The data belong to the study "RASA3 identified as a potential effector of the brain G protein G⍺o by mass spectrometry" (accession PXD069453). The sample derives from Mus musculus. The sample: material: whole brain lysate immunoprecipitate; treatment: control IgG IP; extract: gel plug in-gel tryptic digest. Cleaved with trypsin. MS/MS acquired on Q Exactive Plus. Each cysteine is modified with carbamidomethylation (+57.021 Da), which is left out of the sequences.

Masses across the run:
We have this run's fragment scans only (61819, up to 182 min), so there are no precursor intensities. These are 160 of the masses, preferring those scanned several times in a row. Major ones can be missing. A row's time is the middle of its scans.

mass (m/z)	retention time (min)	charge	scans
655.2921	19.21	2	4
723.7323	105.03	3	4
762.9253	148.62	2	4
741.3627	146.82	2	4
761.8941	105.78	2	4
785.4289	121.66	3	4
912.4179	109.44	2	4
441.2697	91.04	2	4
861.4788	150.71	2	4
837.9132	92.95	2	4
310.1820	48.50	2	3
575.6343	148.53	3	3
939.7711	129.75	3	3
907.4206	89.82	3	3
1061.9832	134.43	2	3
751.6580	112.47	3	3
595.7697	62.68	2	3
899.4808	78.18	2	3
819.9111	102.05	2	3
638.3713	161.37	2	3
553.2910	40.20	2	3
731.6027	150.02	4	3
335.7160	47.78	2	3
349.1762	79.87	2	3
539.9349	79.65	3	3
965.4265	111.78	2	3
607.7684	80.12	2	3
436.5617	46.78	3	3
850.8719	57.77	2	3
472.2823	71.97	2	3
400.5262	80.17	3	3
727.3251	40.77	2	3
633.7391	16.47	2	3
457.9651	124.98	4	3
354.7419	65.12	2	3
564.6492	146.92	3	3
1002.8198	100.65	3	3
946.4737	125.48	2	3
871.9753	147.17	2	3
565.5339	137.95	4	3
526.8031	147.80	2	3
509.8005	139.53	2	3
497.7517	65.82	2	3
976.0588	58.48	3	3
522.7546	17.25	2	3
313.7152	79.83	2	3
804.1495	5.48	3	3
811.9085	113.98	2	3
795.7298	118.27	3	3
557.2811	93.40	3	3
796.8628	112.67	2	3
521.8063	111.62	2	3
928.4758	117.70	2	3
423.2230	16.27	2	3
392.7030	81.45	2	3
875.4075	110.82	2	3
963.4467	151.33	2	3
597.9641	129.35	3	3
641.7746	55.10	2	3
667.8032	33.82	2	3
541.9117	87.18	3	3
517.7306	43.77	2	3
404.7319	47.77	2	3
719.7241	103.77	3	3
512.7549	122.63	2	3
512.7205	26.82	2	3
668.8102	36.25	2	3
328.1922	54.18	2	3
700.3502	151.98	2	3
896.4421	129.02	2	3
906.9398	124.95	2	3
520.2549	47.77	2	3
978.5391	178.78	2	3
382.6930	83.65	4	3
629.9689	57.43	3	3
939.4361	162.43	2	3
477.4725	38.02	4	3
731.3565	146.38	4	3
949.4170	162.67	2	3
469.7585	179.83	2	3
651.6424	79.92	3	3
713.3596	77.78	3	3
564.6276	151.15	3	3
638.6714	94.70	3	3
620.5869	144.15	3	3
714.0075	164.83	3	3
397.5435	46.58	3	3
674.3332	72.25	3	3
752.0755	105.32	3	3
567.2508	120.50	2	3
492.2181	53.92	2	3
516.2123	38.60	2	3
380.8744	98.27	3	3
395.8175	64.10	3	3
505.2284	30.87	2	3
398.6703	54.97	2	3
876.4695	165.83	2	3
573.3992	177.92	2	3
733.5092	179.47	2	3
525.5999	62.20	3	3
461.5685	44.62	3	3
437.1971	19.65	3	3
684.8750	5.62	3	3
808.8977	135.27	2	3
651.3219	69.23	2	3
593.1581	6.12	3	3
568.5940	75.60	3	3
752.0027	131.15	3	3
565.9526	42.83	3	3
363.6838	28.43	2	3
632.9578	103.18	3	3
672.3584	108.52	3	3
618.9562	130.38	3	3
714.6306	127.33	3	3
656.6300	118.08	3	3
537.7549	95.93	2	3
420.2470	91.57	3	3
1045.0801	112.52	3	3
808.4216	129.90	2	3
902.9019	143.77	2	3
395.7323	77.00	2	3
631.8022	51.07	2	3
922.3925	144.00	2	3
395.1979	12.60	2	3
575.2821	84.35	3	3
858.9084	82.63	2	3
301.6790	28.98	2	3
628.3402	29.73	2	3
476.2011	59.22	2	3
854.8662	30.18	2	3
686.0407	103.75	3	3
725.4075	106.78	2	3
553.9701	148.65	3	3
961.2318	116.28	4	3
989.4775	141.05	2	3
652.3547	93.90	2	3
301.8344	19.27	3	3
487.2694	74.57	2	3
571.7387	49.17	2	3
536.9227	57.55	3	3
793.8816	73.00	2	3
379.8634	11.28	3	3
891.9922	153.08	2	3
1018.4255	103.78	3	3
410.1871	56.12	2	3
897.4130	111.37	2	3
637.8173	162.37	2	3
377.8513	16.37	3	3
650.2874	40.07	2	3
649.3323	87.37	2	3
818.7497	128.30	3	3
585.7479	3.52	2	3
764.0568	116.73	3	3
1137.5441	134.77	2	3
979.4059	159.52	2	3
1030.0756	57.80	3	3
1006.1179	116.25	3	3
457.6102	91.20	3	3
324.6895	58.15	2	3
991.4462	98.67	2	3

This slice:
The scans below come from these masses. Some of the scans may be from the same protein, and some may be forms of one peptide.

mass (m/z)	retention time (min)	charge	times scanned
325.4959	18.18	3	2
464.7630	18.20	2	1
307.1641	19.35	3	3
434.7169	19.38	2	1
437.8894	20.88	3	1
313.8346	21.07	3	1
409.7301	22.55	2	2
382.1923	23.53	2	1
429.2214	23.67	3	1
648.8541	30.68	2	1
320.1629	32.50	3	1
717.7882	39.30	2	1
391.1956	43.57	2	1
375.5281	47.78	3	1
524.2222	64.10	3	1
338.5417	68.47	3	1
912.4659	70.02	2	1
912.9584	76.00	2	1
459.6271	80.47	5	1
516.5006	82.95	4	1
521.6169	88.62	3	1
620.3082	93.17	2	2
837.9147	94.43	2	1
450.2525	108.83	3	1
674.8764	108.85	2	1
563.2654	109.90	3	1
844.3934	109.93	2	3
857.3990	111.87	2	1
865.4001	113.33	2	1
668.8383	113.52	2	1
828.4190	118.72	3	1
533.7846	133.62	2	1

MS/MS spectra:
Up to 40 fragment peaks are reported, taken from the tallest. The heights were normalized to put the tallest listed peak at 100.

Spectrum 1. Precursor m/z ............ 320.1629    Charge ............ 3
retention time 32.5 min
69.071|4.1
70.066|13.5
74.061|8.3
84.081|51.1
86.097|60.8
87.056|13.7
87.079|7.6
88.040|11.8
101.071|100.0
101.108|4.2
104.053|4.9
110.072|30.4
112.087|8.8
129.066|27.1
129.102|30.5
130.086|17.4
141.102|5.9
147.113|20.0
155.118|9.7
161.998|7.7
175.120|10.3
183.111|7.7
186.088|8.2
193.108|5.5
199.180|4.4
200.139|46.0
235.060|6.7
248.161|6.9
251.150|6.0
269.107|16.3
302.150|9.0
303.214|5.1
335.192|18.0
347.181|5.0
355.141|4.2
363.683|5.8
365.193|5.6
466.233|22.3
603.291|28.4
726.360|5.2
Annotation: 147.113 y1, 74.061 y1^2, 248.161 y2, 335.192 y3, 466.233 y4, 603.291 y5, 302.150 y5^2, 129.066 b2, 129.102 y1-18, 130.086 y1-17, 101.071 a2, 186.088 AN internal, 251.150 IH internal, 269.107 HM internal, 365.193 NIH internal, 84.081 Imm-K-17, 86.097 Imm-L/I, 87.056 Imm-N, 101.108 Imm-K, 104.053 Imm-M, 110.072 Imm-H
Putative peptide: GANIHMSTK
Est. probability: 0.99
From: Ankyrin-2 (Ank2, Q8C8R3)

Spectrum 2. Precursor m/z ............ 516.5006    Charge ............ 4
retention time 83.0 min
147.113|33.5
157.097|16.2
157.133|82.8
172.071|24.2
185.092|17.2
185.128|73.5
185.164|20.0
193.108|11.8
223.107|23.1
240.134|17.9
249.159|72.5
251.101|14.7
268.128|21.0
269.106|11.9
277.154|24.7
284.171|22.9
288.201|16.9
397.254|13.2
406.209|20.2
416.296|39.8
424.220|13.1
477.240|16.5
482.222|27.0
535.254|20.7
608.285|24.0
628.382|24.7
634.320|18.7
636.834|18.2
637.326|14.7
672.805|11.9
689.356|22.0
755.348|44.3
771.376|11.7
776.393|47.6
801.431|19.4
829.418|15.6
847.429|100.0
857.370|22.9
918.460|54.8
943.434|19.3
Annotation: 147.113 y1, 406.209 y3, 535.254 y4, 268.128 y4^2, 634.320 y5, 771.376 y6, 943.434 y8, 672.805 y12^2, 172.071 b2
Putative peptide: NGLSPLHMAAQGDHVECVK
Est. probability: 0.90
From: Ankyrin-2 (Ank2, Q8C8R3)

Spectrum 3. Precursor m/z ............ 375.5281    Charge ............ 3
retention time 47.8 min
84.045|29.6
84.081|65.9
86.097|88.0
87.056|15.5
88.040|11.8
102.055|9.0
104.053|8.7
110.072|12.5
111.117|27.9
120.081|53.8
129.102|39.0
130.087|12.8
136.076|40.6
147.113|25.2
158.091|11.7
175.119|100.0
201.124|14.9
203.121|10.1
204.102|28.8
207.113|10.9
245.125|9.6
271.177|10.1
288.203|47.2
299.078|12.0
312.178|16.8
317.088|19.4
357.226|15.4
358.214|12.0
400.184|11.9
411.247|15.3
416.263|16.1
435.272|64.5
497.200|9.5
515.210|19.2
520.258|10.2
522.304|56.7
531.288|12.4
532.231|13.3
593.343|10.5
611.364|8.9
Annotation: 175.119 y1, 288.203 y2, 435.272 y3, 522.304 y4, 593.343 y5, 532.231 b5, 158.091 y1-17, 271.177 y2-17, 400.184 b4-18, 515.210 b5-17, 84.081 Imm-K-17, 86.097 Imm-L/I, 87.056 Imm-N, 88.040 Imm-D, 120.081 Imm-F
Putative peptide: KSDSNASFLR
Est. probability: 0.99
From: Ankyrin-2 (Ank2, Q8C8R3)

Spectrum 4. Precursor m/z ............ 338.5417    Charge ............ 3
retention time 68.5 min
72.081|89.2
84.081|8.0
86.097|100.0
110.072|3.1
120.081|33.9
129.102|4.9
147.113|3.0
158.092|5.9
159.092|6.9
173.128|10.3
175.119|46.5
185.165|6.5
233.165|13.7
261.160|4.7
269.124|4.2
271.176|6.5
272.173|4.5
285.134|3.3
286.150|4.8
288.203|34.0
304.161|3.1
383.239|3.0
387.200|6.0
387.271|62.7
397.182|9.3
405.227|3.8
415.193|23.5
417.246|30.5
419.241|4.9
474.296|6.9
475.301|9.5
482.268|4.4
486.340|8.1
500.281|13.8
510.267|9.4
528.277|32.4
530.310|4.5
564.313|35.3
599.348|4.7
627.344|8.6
Annotation: 175.119 y1, 288.203 y2, 387.271 y3, 486.340 y4, 286.150 b2, 415.193 b3, 528.277 b4, 627.344 b5, 158.092 y1-17, 271.176 y2-17, 269.124 b2-17, 397.182 b3-18, 510.267 b4-18, 387.200 a3, 500.281 a4, 599.348 a5, 72.081 Imm-V, 86.097 Imm-L/I
Putative peptide: ERELVVLR
Est. probability: 0.99
From: Ankyrin-2 (Ank2, Q8C8R3)

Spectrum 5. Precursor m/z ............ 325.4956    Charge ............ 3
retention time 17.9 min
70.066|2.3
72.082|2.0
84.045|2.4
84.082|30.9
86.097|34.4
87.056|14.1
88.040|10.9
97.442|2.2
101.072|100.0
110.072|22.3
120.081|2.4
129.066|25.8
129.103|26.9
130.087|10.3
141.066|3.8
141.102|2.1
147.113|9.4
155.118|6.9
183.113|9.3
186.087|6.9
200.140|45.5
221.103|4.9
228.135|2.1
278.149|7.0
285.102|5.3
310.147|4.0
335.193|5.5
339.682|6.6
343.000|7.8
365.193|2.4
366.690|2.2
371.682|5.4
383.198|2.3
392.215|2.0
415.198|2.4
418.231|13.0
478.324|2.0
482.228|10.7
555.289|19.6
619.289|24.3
Compared with scan 1, the neutral mass is about 16.00 Da heavier. The peaks in common include scan 1's b2, y1 and y3. Shifted by that mass, divided by the ion's charge: scan 1's y4 to 482.228, y5 to 619.289, y5^2 to 310.147.
Annotation: 147.113 y1, 335.193 y3, 482.228 y4, 619.289 y5, 310.147 y5^2, 366.690 y6^2, 129.066 b2, 129.103 y1-18, 130.087 y1-17, 418.231 y4-64, 555.289 y5-64, 278.149 y5-64^2, 415.198 y7-17^2, 101.072 a2, 186.087 AN internal, 200.140 NI-28 internal, 228.135 NI internal, 285.102 HM[+15.9949] internal, 365.193 NIH internal, 84.082 Imm-K-17, 86.097 Imm-L/I, 87.056 Imm-N, 110.072 Imm-H
Putative peptide: GANIHM[+15.9949]STK
Est. probability: 0.99
From: Ankyrin-2 (Ank2, Q8C8R3)

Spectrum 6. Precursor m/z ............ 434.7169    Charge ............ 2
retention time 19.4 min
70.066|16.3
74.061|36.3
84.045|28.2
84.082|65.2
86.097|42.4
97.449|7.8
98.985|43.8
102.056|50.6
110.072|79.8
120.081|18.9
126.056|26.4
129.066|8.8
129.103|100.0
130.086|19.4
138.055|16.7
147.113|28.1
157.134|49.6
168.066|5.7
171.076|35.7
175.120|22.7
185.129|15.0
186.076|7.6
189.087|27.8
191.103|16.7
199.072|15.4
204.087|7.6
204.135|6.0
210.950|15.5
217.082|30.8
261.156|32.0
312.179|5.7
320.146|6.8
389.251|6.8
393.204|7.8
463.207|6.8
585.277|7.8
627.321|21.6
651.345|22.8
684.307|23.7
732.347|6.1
Annotation: none made
Putative peptide: unassigned

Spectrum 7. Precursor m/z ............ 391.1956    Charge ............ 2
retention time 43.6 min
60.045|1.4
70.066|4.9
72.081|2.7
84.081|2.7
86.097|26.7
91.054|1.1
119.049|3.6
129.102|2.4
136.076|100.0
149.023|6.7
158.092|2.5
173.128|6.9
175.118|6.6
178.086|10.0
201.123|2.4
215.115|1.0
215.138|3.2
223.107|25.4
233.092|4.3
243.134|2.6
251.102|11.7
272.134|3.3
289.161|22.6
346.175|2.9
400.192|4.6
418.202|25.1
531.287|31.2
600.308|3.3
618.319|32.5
Annotation: 175.118 y1, 289.161 y3, 418.202 y4, 531.287 y5, 618.319 y6, 251.102 b2, 158.092 y1-17, 215.115 y2-17, 272.134 y3-17, 400.192 y4-18, 600.308 y6-18, 233.092 b2-18, 346.175 b3-18, 223.107 a2, 173.128 SL-28 internal, 201.123 SL internal, 215.138 LE-28 internal, 243.134 LE internal, 60.045 Imm-S, 86.097 Imm-L/I, 136.076 Imm-Y
Putative peptide: YSLEGGR
Est. probability: 0.99
From: Ankyrin-2 (Ank2, Q8C8R3)

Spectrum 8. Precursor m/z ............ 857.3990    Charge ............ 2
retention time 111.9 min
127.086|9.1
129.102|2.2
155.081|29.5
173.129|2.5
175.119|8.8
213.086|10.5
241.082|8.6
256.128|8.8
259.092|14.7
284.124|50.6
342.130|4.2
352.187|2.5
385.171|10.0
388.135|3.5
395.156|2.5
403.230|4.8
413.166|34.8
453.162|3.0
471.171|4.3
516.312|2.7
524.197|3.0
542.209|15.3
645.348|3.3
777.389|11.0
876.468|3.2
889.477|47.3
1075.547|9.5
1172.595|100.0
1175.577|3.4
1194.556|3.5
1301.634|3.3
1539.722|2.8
Annotation: 175.119 y1, 403.230 y3, 516.312 y4, 889.477 y7, 1075.547 y9, 1172.595 y10, 1301.634 y11, 155.081 b2, 284.124 b3, 413.166 b4, 542.209 b5, 395.156 b4-18, 524.197 b5-18, 127.086 a2, 256.128 a3, 385.171 a4, 241.082 EE-18 internal, 259.092 EE internal, 388.135 EEE internal
Putative peptide: [+26.0157]-AGEEEPGEPFEIVER
Est. probability: 0.85
From: Ankyrin-2 (Ank2, Q8C8R3)

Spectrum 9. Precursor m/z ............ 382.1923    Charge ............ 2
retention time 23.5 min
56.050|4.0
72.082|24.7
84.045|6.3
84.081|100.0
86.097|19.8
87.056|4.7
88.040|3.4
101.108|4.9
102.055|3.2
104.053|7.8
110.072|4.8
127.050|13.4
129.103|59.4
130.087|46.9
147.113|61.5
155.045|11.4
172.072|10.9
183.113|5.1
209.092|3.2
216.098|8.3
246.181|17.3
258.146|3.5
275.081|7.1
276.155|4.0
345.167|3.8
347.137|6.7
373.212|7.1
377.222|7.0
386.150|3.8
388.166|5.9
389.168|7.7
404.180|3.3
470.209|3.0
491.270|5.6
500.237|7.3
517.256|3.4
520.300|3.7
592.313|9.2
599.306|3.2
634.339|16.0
Annotation: 147.113 y1, 246.181 y2, 377.222 y3, 491.270 y4, 592.313 y5, 172.072 b2, 129.103 y1-18, 130.087 y1-17, 345.167 y6-17^2, 155.045 b2-17, 347.137 TNM internal, 72.082 Imm-V, 84.081 Imm-K-17, 87.056 Imm-N, 101.108 Imm-K, 104.053 Imm-M
Putative peptide: GNTNMVK
Est. probability: 0.98
From: Ankyrin-2 (Ank2, Q8C8R3)

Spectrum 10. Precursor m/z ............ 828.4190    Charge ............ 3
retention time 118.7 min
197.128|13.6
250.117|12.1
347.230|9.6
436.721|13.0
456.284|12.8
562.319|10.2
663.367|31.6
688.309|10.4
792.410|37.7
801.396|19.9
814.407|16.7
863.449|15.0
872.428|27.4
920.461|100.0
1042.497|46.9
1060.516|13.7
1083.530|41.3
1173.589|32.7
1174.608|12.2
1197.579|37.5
Annotation: 347.230 y3, 562.319 y5, 663.367 y6, 792.410 y7, 863.449 y8, 920.461 y9, 1083.530 y10, 1197.579 y11, 688.309 b5, 801.396 b6, 872.428 b7, 436.721 b7^2, 1060.516 b9, 1173.589 b10, 1042.497 b9-18
Putative peptide: [+42.0106]-KNQM[+15.9949]QIASTLLNYGAETNTVTK
Est. probability: 0.90
From: Ankyrin-2 (Ank2, Q8C8R3)

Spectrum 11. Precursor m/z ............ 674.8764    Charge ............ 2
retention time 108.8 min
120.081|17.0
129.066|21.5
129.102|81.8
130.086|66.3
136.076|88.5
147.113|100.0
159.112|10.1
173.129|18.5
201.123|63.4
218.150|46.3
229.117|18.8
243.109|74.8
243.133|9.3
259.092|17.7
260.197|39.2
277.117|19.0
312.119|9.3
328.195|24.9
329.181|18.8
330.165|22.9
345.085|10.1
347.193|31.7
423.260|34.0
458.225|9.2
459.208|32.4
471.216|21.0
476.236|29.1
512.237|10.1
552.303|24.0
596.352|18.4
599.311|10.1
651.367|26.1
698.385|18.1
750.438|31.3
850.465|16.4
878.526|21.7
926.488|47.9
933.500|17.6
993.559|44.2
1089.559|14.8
Annotation: 147.113 y1, 260.197 y2, 423.260 y3, 552.303 y4, 651.367 y5, 750.438 y6, 878.526 y7, 993.559 y8, 129.066 b2, 243.109 b3, 471.216 b5, 599.311 b6, 698.385 b7, 926.488 b9, 1089.559 b10, 129.102 y1-18, 130.086 y1-17, 201.123 LD-28 internal, 229.117 LD internal, 136.076 Imm-Y
Putative peptide: AGNLDKVVEYLK
Est. probability: 0.99
From: Ankyrin-2 (Ank2, Q8C8R3)

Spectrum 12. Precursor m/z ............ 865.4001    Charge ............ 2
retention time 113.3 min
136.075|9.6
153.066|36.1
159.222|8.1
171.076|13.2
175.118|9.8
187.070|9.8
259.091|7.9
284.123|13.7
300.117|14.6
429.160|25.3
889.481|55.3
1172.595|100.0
Annotation: 175.118 y1, 889.481 y7, 1172.595 y10, 171.076 b2, 300.117 b3, 429.160 b4, 153.066 b2-18, 187.070 GE internal, 259.091 EE internal, 284.123 EPG internal
Putative peptide: [+42.0106]-AGEEEPGEPFEIVER
Est. probability: 0.40
From: Ankyrin-2 (Ank2, Q8C8R3), if the peptide is right

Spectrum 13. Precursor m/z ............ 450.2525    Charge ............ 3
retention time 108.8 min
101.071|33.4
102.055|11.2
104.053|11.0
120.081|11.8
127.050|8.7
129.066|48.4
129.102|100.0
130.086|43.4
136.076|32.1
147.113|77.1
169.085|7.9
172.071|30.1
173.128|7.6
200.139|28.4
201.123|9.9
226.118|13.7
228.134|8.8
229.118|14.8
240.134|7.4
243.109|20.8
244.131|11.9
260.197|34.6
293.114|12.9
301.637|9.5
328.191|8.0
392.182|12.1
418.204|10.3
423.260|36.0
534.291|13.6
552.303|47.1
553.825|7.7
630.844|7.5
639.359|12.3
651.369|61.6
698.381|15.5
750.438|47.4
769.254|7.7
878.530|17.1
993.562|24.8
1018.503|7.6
The same neutral mass as scan 11, in a different charge state and at about the same time. Recurring here: scan 11's y1, y2, y3, y4, y5, y6, y7 and y8.
Annotation: 147.113 y1, 260.197 y2, 423.260 y3, 552.303 y4, 651.369 y5, 750.438 y6, 878.530 y7, 993.562 y8, 553.825 y9^2, 639.359 y11^2, 129.066 b2, 243.109 b3, 698.381 b7, 129.102 y1-18, 130.086 y1-17, 534.291 y4-18, 630.844 y11-17^2, 101.071 a2, 172.071 GN internal, 200.139 NL-28 internal, 201.123 LD-28 internal, 228.134 NL internal, 229.118 LD internal, 244.131 DK internal, 293.114 EY internal, 392.182 VEY internal, 102.055 Imm-E, 136.076 Imm-Y
Putative peptide: AGNLDKVVEYLK
Est. probability: 0.99
From: Ankyrin-2 (Ank2, Q8C8R3)

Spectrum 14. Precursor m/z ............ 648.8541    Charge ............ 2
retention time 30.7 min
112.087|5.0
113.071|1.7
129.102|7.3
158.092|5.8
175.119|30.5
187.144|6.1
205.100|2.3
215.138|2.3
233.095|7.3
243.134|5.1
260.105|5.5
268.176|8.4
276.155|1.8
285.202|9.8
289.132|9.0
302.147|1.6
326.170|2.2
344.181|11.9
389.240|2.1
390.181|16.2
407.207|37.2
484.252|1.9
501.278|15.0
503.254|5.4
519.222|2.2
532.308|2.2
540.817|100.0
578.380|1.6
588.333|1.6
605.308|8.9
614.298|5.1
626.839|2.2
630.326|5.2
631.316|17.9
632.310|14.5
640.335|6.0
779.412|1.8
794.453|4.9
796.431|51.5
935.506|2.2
Annotation: 175.119 y1, 503.254 y5, 796.431 y8, 540.817 y10^2, 501.278 b4, 794.453 b7, 158.092 y1-17, 302.147 y3-17, 935.506 y9-17, 532.308 y10-17^2, 484.252 b4-17, 640.335 parent-17^2, 285.202 KR internal, 112.087 Imm-R-17
Putative peptide: TDKRPPVPSSGR
Est. probability: 0.90
From: Ankyrin-2 (Ank2, Q8C8R3)

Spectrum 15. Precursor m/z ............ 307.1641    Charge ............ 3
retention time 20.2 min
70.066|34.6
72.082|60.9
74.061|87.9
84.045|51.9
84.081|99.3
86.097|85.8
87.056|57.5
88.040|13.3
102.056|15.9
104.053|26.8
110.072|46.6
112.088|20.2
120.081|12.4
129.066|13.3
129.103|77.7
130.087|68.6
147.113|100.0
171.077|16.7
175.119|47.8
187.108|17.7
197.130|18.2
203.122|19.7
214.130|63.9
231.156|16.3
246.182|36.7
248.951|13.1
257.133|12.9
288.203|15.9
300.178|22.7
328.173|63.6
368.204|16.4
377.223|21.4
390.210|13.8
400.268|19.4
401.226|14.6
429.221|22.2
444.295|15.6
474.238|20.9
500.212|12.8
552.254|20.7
Compared with scan 9, this peptide measures about 156.10 Da heavier. Shared peaks include scan 9's y1, y2 and y3. Shifted by that mass: scan 9's b2 to 328.173 (b3 here).
Annotation: 147.113 y1, 74.061 y1^2, 246.182 y2, 377.223 y3, 214.130 b2, 328.173 b3, 429.221 b4, 129.103 y1-18, 130.087 y1-17, 474.238 y4-17, 300.178 a3, 401.226 a4, 72.082 Imm-V, 84.081 Imm-K-17, 87.056 Imm-N, 104.053 Imm-M, 112.088 Imm-R-17
Putative peptide: RGNTNMVK
Est. probability: 0.99
From: Ankyrin-2 (Ank2, Q8C8R3)

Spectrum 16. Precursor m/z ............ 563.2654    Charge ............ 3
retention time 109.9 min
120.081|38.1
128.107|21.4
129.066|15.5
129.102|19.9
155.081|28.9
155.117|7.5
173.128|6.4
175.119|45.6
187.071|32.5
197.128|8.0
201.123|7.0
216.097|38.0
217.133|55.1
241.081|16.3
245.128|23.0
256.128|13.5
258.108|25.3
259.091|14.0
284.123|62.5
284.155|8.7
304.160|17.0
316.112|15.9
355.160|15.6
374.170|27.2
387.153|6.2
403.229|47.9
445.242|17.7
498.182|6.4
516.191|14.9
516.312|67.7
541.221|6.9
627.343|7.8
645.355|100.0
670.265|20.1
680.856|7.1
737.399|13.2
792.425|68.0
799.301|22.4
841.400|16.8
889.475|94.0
Compared with scan 8, the neutral mass is about 26.01 Da lighter. Shared peaks include scan 8's y1, y3, y4 and y7. Moved by the same mass: that scan's b3 to 258.108, b4 to 387.153, b5 to 516.191.
Annotation: 175.119 y1, 304.160 y2, 403.229 y3, 516.312 y4, 645.355 y5, 792.425 y6, 889.475 y7, 445.242 y7^2, 129.066 b2, 258.108 b3, 387.153 b4, 516.191 b5, 670.265 b7, 799.301 b8, 627.343 y5-18, 498.182 b5-18, 155.081 PG internal, 187.071 GE internal, 217.133 PF-28 internal, 241.081 EE-18 internal, 245.128 PF internal, 259.091 EE internal, 284.123 EPG internal, 316.112 GEE internal, 374.170 EPF internal, 120.081 Imm-F
Putative peptide: AGEEEPGEPFEIVER
Est. probability: 0.99
From: Ankyrin-2 (Ank2, Q8C8R3)

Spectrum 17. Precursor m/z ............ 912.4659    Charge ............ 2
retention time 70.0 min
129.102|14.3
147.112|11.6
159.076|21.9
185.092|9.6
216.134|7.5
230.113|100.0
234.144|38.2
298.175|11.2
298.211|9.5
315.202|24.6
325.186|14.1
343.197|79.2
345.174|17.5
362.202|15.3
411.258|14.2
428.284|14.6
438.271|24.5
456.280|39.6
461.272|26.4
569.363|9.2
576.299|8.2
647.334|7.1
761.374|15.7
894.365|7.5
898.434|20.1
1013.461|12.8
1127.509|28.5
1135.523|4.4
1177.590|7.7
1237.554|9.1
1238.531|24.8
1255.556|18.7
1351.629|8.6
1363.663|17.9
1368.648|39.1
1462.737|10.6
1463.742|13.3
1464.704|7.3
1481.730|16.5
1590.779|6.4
Annotation: 147.112 y1, 234.144 y2, 362.202 y3, 461.272 y4, 576.299 y5, 647.334 y6, 761.374 y7, 898.434 y8, 1013.461 y9, 1127.509 y10, 1255.556 y11, 1368.648 y12, 1481.730 y13, 159.076 b2, 230.113 b3, 343.197 b4, 456.280 b5, 569.363 b6, 1177.590 b11, 1363.663 b13, 1462.737 b14, 1590.779 b15, 129.102 y1-18, 216.134 y2-18, 345.174 y3-17, 1237.554 y11-18, 1238.531 y11-17, 1351.629 y12-17, 1464.704 y13-17, 325.186 b4-18, 438.271 b5-18, 315.202 a4, 428.284 a5, 298.211 ALL internal, 1463.742 b14 13C
Putative peptide: SAALLLQNDHNADVQSK
Est. probability: 0.99
From: Ankyrin-2 (Ank2, Q8C8R3)

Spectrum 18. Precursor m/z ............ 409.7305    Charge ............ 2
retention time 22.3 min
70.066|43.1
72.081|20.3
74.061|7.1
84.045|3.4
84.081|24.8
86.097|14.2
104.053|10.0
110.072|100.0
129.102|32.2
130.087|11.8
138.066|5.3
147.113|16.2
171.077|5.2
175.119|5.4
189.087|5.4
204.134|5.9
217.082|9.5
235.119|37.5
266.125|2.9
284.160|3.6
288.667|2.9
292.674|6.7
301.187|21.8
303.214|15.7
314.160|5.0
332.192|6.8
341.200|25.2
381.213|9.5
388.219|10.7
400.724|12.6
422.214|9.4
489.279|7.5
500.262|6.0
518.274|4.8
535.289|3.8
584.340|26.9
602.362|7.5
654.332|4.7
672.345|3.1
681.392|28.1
Annotation: 147.113 y1, 204.134 y2, 301.187 y3, 388.219 y4, 584.340 y6, 292.674 y6^2, 681.392 y7, 341.200 y7^2, 235.119 b2, 518.274 b5, 672.345 b7, 129.102 y1-18, 130.087 y1-17, 284.160 y3-17, 332.192 y7-18^2, 314.160 b3-18, 500.262 b5-18, 654.332 b7-18, 400.724 parent-18^2, 381.213 PPVS internal, 535.289 PPVSPG internal, 70.066 Imm-P, 72.081 Imm-V, 84.081 Imm-K-17, 110.072 Imm-H
Putative peptide: HPPVSPGK
Est. probability: 0.99
From: Ankyrin-2 (Ank2, Q8C8R3)

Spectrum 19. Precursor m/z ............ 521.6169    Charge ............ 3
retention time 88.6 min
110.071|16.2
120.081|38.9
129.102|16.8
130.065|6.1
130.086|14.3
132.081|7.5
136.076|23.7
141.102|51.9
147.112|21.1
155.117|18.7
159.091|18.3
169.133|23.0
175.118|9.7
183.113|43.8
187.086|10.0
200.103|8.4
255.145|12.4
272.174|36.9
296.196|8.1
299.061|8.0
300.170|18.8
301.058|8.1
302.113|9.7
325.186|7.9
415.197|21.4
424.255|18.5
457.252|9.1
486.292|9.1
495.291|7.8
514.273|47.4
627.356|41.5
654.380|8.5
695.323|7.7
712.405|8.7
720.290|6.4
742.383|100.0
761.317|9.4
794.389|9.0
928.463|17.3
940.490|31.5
Annotation: 147.112 y1, 940.490 y8, 183.113 b2, 296.196 b3, 424.255 b4, 495.291 b5, 129.102 y1-18, 130.086 y1-17, 155.117 a2, 110.071 Imm-H
Putative peptide: [+26.0157]-VGLQAQPMHSELVK
Est. probability: 0.85
From: Ankyrin-2 (Ank2, Q8C8R3)

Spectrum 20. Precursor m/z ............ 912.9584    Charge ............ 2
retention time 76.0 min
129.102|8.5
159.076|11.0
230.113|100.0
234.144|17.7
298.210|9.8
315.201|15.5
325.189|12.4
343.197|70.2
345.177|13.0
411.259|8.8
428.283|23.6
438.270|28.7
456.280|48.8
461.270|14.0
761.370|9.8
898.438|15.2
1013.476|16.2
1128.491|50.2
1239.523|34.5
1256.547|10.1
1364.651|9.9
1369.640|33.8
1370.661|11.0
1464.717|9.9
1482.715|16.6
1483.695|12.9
Compared with scan 17, this peptide measures about 0.98 Da heavier. The peaks in common include scan 17's b3, b4, b5, y2, y4, y7, y8 and y9. Moved by the same mass: that scan's b13 to 1364.651, y10 to 1128.491, y11 to 1256.547, y12 to 1369.640, y13 to 1482.715.
Annotation: 234.144 y2, 461.270 y4, 761.370 y7, 898.438 y8, 1013.476 y9, 1128.491 y10, 1256.547 y11, 1369.640 y12, 1482.715 y13, 159.076 b2, 230.113 b3, 343.197 b4, 456.280 b5, 1364.651 b13, 129.102 y1-18, 345.177 y3-17, 1239.523 y11-17, 1464.717 y13-18, 325.189 b4-18, 438.270 b5-18, 315.201 a4, 428.283 a5, 298.210 ALL internal
Putative peptide: SAALLLQN[+0.9840]DHNADVQSK
Est. probability: 0.98
From: Ankyrin-2 (Ank2, Q8C8R3)

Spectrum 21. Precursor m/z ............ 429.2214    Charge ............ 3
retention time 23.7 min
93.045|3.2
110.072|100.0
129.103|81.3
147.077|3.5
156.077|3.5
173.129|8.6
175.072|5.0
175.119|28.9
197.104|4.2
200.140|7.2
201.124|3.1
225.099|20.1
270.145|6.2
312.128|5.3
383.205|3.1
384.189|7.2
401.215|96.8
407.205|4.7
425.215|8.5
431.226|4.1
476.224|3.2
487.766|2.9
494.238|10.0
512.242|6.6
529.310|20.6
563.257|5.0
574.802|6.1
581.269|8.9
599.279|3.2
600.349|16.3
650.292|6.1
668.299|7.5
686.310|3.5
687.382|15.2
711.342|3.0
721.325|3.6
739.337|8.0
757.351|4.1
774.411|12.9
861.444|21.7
Annotation: 175.119 y1, 401.215 y3, 529.310 y4, 600.349 y5, 687.382 y6, 774.411 y7, 861.444 y8, 431.226 y8^2, 487.766 y9^2, 574.802 y11^2, 225.099 b2, 312.128 b3, 425.215 b4, 512.242 b5, 599.279 b6, 686.310 b7, 757.351 b8, 383.205 y3-18, 384.189 y3-17, 407.205 b4-18, 494.238 b5-18, 581.269 b6-18, 668.299 b7-18, 739.337 b8-18, 197.104 a2, 147.077 SS-28 internal, 173.129 SL-28 internal, 175.072 SS internal, 200.140 AK internal, 201.124 SL internal, 110.072 Imm-H
Putative peptide: HSSLSSSAKPER
Est. probability: 0.99
From: Ankyrin-2 (Ank2, Q8C8R3)

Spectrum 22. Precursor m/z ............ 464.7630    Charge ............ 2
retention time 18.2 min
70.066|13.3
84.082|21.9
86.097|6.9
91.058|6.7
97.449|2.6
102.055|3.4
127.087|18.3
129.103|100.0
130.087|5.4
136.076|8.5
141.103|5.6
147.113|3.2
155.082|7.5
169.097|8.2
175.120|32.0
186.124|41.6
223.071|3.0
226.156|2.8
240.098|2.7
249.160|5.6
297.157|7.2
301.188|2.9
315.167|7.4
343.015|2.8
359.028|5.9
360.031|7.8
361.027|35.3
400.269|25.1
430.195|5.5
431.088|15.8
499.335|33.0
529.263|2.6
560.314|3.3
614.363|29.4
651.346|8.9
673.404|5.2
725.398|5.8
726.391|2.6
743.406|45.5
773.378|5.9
Annotation: 175.120 y1, 400.269 y3, 499.335 y4, 614.363 y5, 743.406 y6, 186.124 b2, 315.167 b3, 430.195 b4, 529.263 b5, 725.398 y6-18, 169.097 b2-17, 297.157 b3-18, 226.156 PK internal, 70.066 Imm-P, 84.082 Imm-K-17, 102.055 Imm-E
Putative peptide: GKEDVPKR
Est. probability: 0.99
From: Ankyrin-2 (Ank2, Q8C8R3)

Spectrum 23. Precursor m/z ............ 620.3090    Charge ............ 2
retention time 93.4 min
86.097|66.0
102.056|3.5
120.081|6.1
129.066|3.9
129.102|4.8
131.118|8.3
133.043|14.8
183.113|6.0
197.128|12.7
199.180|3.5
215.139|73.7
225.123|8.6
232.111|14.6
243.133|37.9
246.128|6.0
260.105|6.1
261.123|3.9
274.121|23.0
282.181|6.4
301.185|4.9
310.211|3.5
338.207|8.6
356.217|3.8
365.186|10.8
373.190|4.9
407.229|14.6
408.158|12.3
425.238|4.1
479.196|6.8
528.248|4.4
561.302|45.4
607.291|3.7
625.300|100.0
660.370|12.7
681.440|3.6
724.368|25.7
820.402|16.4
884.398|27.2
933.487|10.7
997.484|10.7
Annotation: 365.186 y3, 528.248 y4, 625.300 y5, 724.368 y6, 884.398 y7, 997.484 y8, 243.133 b2, 356.217 b3, 129.102 y1-18, 301.185 y3-64, 561.302 y5-64, 660.370 y6-64, 820.402 y7-64, 933.487 y8-64, 225.123 b2-18, 338.207 b3-18, 102.056 a1, 215.139 a2, 197.128 VP internal, 232.111 CV-28 internal, 246.128 IC-28 internal, 260.105 CV internal, 261.123 PY internal, 274.121 IC internal, 373.190 ICV internal, 408.158 PYM[+15.9949] internal, 479.196 PYM[+15.9949]A internal, 86.097 Imm-L/I, 133.043 Imm-C(cam)
Putative peptide: EIICVPYM[+15.9949]AK
Est. probability: 0.50
Other possibilities: ELICVPYM[+15.9949]AK, probability 0.50
Mass alone cannot separate the I and L versions.
From: Ankyrin-2 (Ank2, Q8C8R3) (or a close relative)

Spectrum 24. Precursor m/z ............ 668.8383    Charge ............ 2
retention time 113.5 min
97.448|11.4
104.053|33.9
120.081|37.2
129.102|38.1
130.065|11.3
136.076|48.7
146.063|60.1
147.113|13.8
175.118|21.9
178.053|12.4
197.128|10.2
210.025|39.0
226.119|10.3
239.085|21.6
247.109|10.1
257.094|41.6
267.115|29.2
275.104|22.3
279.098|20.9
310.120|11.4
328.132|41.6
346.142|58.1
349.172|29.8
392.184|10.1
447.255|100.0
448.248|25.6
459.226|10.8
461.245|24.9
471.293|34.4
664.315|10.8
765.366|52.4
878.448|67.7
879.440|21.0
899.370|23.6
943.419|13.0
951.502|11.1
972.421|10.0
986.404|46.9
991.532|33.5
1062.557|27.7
Annotation: 147.113 y1, 349.172 y3, 448.248 y4, 664.315 y6, 765.366 y7, 878.448 y8, 991.532 y9, 1062.557 y10, 275.104 b2, 346.142 b3, 459.226 b4, 129.102 y1-18, 257.094 b2-18, 328.132 b3-18, 146.063 a1, 247.109 a2, 104.053 Imm-M
Putative peptide: [+26.0157]-M[+15.9949]TAILTTDVSDK
Est. probability: 0.85
From: Ankyrin-2 (Ank2, Q8C8R3)

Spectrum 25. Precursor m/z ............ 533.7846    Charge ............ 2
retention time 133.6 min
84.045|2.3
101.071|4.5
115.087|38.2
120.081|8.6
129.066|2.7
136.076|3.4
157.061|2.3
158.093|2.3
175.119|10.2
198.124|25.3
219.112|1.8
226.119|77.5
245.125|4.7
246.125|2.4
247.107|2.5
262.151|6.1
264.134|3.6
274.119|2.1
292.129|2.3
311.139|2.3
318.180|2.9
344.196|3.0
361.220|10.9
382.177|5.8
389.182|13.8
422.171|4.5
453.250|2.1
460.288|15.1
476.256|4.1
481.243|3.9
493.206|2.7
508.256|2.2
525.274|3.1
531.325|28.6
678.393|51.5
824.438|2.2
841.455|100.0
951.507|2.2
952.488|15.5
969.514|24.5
Annotation: 175.119 y1, 262.151 y2, 361.220 y3, 460.288 y4, 531.325 y5, 678.393 y6, 841.455 y7, 969.514 y8, 226.119 b2, 389.182 b3, 158.093 y1-17, 245.125 y2-17, 344.196 y3-17, 824.438 y7-17, 951.507 y8-18, 952.488 y8-17, 476.256 y8-18^2, 198.124 a2, 525.274 parent-17^2, 219.112 FA internal, 264.134 QY-28 internal, 292.129 QY internal, 311.139 YF internal, 318.180 FAV internal, 382.177 YFA internal, 481.243 YFAV internal, 84.045 Imm-Q-17, 101.071 Imm-Q, 120.081 Imm-F, 136.076 Imm-Y
Putative peptide: PQYFAVVSR
Est. probability: 0.90
From: Ankyrin-2 (Ank2, Q8C8R3) (or a close relative)

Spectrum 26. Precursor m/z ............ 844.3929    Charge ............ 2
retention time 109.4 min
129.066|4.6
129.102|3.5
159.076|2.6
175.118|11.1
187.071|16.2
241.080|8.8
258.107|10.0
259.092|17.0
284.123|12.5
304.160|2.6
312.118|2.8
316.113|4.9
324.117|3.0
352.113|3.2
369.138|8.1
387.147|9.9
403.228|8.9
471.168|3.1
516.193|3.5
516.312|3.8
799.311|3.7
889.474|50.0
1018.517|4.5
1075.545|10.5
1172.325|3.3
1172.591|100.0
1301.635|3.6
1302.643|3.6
The same neutral mass as scan 16, at another charge and at about the same time. The peaks in common include that scan's b4, b5, b8, y1, y2, y3, y4 and y7.
Annotation: 175.118 y1, 304.160 y2, 403.228 y3, 516.312 y4, 889.474 y7, 1018.517 y8, 1075.545 y9, 1172.591 y10, 1301.635 y11, 129.066 b2, 258.107 b3, 387.147 b4, 516.193 b5, 799.311 b8, 369.138 b4-18, 159.076 GE-28 internal, 187.071 GE internal, 241.080 EE-18 internal, 259.092 EE internal, 284.123 EPG internal, 316.113 GEE internal, 1302.643 y11 13C
Putative peptide: AGEEEPGEPFEIVER
Est. probability: 0.99
From: Ankyrin-2 (Ank2, Q8C8R3)

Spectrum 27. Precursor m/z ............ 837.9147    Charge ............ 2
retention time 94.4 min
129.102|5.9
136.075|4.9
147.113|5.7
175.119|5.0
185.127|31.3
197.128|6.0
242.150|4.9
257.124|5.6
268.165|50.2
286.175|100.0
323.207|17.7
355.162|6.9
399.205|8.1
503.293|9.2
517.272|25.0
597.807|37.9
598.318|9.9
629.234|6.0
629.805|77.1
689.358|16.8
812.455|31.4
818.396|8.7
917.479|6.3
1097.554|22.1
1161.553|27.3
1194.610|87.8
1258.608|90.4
Annotation: 175.119 y1, 503.293 y5, 689.358 y7, 818.396 y8, 917.479 y9, 1161.553 y11, 1258.608 y12, 629.805 y12^2, 185.127 b2, 286.175 b3, 1097.554 y11-64, 1194.610 y12-64, 597.807 y12-64^2, 268.165 b3-18, 399.205 b4-18, 242.150 GLA internal
Putative peptide: LATMPPM[+15.9949]VEGEGLASR
Est. probability: 0.99
From: Ankyrin-2 (Ank2, Q8C8R3)

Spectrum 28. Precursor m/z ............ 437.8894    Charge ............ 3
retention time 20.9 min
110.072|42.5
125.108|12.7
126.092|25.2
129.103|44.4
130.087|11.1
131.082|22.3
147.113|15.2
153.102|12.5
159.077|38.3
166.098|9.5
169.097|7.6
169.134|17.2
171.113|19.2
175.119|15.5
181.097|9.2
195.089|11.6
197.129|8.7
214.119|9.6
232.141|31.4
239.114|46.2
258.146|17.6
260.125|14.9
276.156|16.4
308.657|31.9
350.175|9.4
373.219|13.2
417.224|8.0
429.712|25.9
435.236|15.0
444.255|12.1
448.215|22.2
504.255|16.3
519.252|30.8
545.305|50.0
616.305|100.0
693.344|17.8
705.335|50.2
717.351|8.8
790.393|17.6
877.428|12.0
Annotation: 147.113 y1, 276.156 y2, 693.344 y6, 790.393 y7, 877.428 y8, 239.114 b2, 435.236 b4, 129.103 y1-18, 130.087 y1-17, 258.146 y2-18, 417.224 b4-18, 504.255 b5-18, 110.072 Imm-H
Putative peptide: HTPVSPSSKN[+0.9840]EK
Est. probability: 0.95
From: Ankyrin-2 (Ank2, Q8C8R3)

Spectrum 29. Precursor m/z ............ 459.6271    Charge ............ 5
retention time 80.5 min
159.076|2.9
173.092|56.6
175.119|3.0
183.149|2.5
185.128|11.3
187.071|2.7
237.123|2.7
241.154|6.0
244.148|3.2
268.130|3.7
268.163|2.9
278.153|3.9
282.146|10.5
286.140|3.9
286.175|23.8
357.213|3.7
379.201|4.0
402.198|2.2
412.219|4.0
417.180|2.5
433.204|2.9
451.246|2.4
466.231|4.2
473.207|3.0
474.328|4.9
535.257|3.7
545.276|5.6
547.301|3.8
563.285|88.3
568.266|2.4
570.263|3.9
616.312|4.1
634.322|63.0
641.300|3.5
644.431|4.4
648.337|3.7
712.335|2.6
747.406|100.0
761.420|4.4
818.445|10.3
Annotation: none made
Putative peptide: unidentified

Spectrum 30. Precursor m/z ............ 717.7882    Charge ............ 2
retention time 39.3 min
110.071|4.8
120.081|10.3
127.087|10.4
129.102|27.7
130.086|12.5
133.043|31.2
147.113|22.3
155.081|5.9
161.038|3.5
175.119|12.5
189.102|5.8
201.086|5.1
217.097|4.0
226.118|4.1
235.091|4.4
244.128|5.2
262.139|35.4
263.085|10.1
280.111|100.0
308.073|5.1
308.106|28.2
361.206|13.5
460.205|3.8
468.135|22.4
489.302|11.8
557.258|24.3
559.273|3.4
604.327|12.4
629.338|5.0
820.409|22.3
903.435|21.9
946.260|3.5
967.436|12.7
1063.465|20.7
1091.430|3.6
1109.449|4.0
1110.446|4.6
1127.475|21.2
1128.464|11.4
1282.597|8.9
Annotation: 147.113 y1, 262.139 y2, 361.206 y3, 489.302 y4, 604.327 y5, 820.409 y7, 967.436 y8, 1127.475 y9, 308.106 b2, 468.135 b3, 946.260 b7, 129.102 y1-18, 130.086 y1-17, 244.128 y2-18, 903.435 y8-64, 1063.465 y9-64, 1109.449 y9-18, 1110.446 y9-17, 133.043 a1, 280.111 a2, 308.073 CM[+15.9949] internal, 460.205 TDDK internal, 120.081 Imm-F
Putative peptide: CFCM[+15.9949]TDDKVDK
Est. probability: 0.99
From: Ankyrin-2 (Ank2, Q8C8R3)

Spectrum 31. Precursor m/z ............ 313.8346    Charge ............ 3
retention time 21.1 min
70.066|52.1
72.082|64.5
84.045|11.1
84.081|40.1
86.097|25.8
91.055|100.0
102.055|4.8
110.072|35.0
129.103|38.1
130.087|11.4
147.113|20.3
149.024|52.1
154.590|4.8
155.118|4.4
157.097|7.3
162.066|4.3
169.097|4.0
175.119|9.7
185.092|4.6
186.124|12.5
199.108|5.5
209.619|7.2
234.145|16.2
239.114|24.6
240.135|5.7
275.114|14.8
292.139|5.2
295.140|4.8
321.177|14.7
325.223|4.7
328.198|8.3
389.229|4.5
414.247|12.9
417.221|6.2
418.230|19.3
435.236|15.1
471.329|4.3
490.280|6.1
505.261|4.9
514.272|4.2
Against scan 28, the neutral mass is about 372.16 Da lighter. Recurring here: that scan's b2, b4 and y1. Shifted by that mass: scan 28's y6 to 321.177 (y3 here), y7 to 418.230 (y4 here), y8 to 505.261 (y5 here).
Annotation: 147.113 y1, 234.145 y2, 321.177 y3, 418.230 y4, 209.619 y4^2, 505.261 y5, 239.114 b2, 435.236 b4, 129.103 y1-18, 130.087 y1-17, 417.221 b4-18, 157.097 SP-28 internal, 185.092 SP internal, 199.108 TP internal, 70.066 Imm-P, 72.082 Imm-V, 84.081 Imm-K-17, 110.072 Imm-H
Putative peptide: HTPVSPSSK
Est. probability: 0.99
From: Ankyrin-2 (Ank2, Q8C8R3)

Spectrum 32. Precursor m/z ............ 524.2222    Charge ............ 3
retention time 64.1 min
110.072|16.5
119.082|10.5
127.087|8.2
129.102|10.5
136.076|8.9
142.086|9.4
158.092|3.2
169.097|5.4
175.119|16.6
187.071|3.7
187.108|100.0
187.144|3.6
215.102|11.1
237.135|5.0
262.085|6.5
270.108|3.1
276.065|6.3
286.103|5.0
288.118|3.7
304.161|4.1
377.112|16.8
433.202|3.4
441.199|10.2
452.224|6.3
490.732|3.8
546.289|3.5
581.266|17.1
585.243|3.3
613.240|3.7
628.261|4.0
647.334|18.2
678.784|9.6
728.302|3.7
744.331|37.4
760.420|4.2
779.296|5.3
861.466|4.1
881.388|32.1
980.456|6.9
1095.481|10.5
Annotation: 175.119 y1, 452.224 y3, 581.266 y4, 744.331 y5, 881.388 y6, 441.199 y6^2, 980.456 y7, 490.732 y7^2, 1095.481 y8, 628.261 y9^2, 678.784 y10^2, 215.102 b2, 158.092 y1-17, 187.108 a2, 237.135 VH internal, 262.085 TC internal, 276.065 CD internal, 377.112 TCD internal, 110.072 Imm-H, 136.076 Imm-Y
Putative peptide: DVTCDVHYENYR
Est. probability: 0.99
From: Septin-5 (Septin5, Q9Z2Q6)

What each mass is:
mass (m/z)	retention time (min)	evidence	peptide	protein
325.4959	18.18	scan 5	GANIHM[+15.9949]STK	Ank2
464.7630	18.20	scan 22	GKEDVPKR	Ank2
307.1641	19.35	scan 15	RGNTNMVK	Ank2
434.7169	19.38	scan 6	unassigned	-
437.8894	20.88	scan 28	HTPVSPSSKN[+0.9840]EK	Ank2
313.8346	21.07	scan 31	HTPVSPSSK	Ank2
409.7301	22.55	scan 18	HPPVSPGK	Ank2
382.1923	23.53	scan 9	GNTNMVK	Ank2
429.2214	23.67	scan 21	HSSLSSSAKPER	Ank2
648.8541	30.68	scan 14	TDKRPPVPSSGR	Ank2
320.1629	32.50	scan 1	GANIHMSTK	Ank2
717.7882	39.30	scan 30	CFCM[+15.9949]TDDKVDK	Ank2
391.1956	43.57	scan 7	YSLEGGR	Ank2
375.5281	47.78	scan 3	KSDSNASFLR	Ank2
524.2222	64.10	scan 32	DVTCDVHYENYR	Septin5
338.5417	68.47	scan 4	ERELVVLR	Ank2
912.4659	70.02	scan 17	SAALLLQNDHNADVQSK	Ank2
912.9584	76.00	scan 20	SAALLLQN[+0.9840]DHNADVQSK	Ank2
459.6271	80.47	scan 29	unassigned	-
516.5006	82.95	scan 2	NGLSPLHMAAQGDHVECVK	Ank2
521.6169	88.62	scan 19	[+26.0157]-VGLQAQPMHSELVK	Ank2
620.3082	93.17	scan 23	EIICVPYM[+15.9949]AK (I or L uncertain)	Ank2 (or a close relative)
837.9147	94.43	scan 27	LATMPPM[+15.9949]VEGEGLASR	Ank2
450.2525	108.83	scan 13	AGNLDKVVEYLK	Ank2
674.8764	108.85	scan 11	AGNLDKVVEYLK	Ank2
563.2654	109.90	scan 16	AGEEEPGEPFEIVER	Ank2
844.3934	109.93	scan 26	AGEEEPGEPFEIVER	Ank2
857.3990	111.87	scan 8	[+26.0157]-AGEEEPGEPFEIVER	Ank2
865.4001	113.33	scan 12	[+42.0106]-AGEEEPGEPFEIVER (only a guess)	Ank2, if the peptide is right
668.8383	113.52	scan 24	[+26.0157]-M[+15.9949]TAILTTDVSDK	Ank2
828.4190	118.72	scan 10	[+42.0106]-KNQM[+15.9949]QIASTLLNYGAETNTVTK	Ank2
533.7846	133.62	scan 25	PQYFAVVSR	Ank2 (or a close relative)

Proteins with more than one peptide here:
- Scans 1, 2, 3, 4, 5, 7, 8, 9, 10, 11, 13, 14, 15, 16, 17, 18, 19, 20, 21, 22, 23, 24, 25, 26, 27, 28, 30 and 31: 23 peptides of Ankyrin-2 (Ank2, Q8C8R3). These scans cover residues 28-37, 41-52, 207-223, 276-283, 331-349, 639-660, 685-693, 889-895, 1014-1029, 1058-1065, 1115-1123, 1161-1174, 1287-1296, 1313-1323, 1484-1495, 1507-1521, 1760-1767, 1791-1814, 1870-1881 and 1885-1892 of its 3898 residues. 2 of the peptides could also come from a close relative. Scan 12 may belong here too.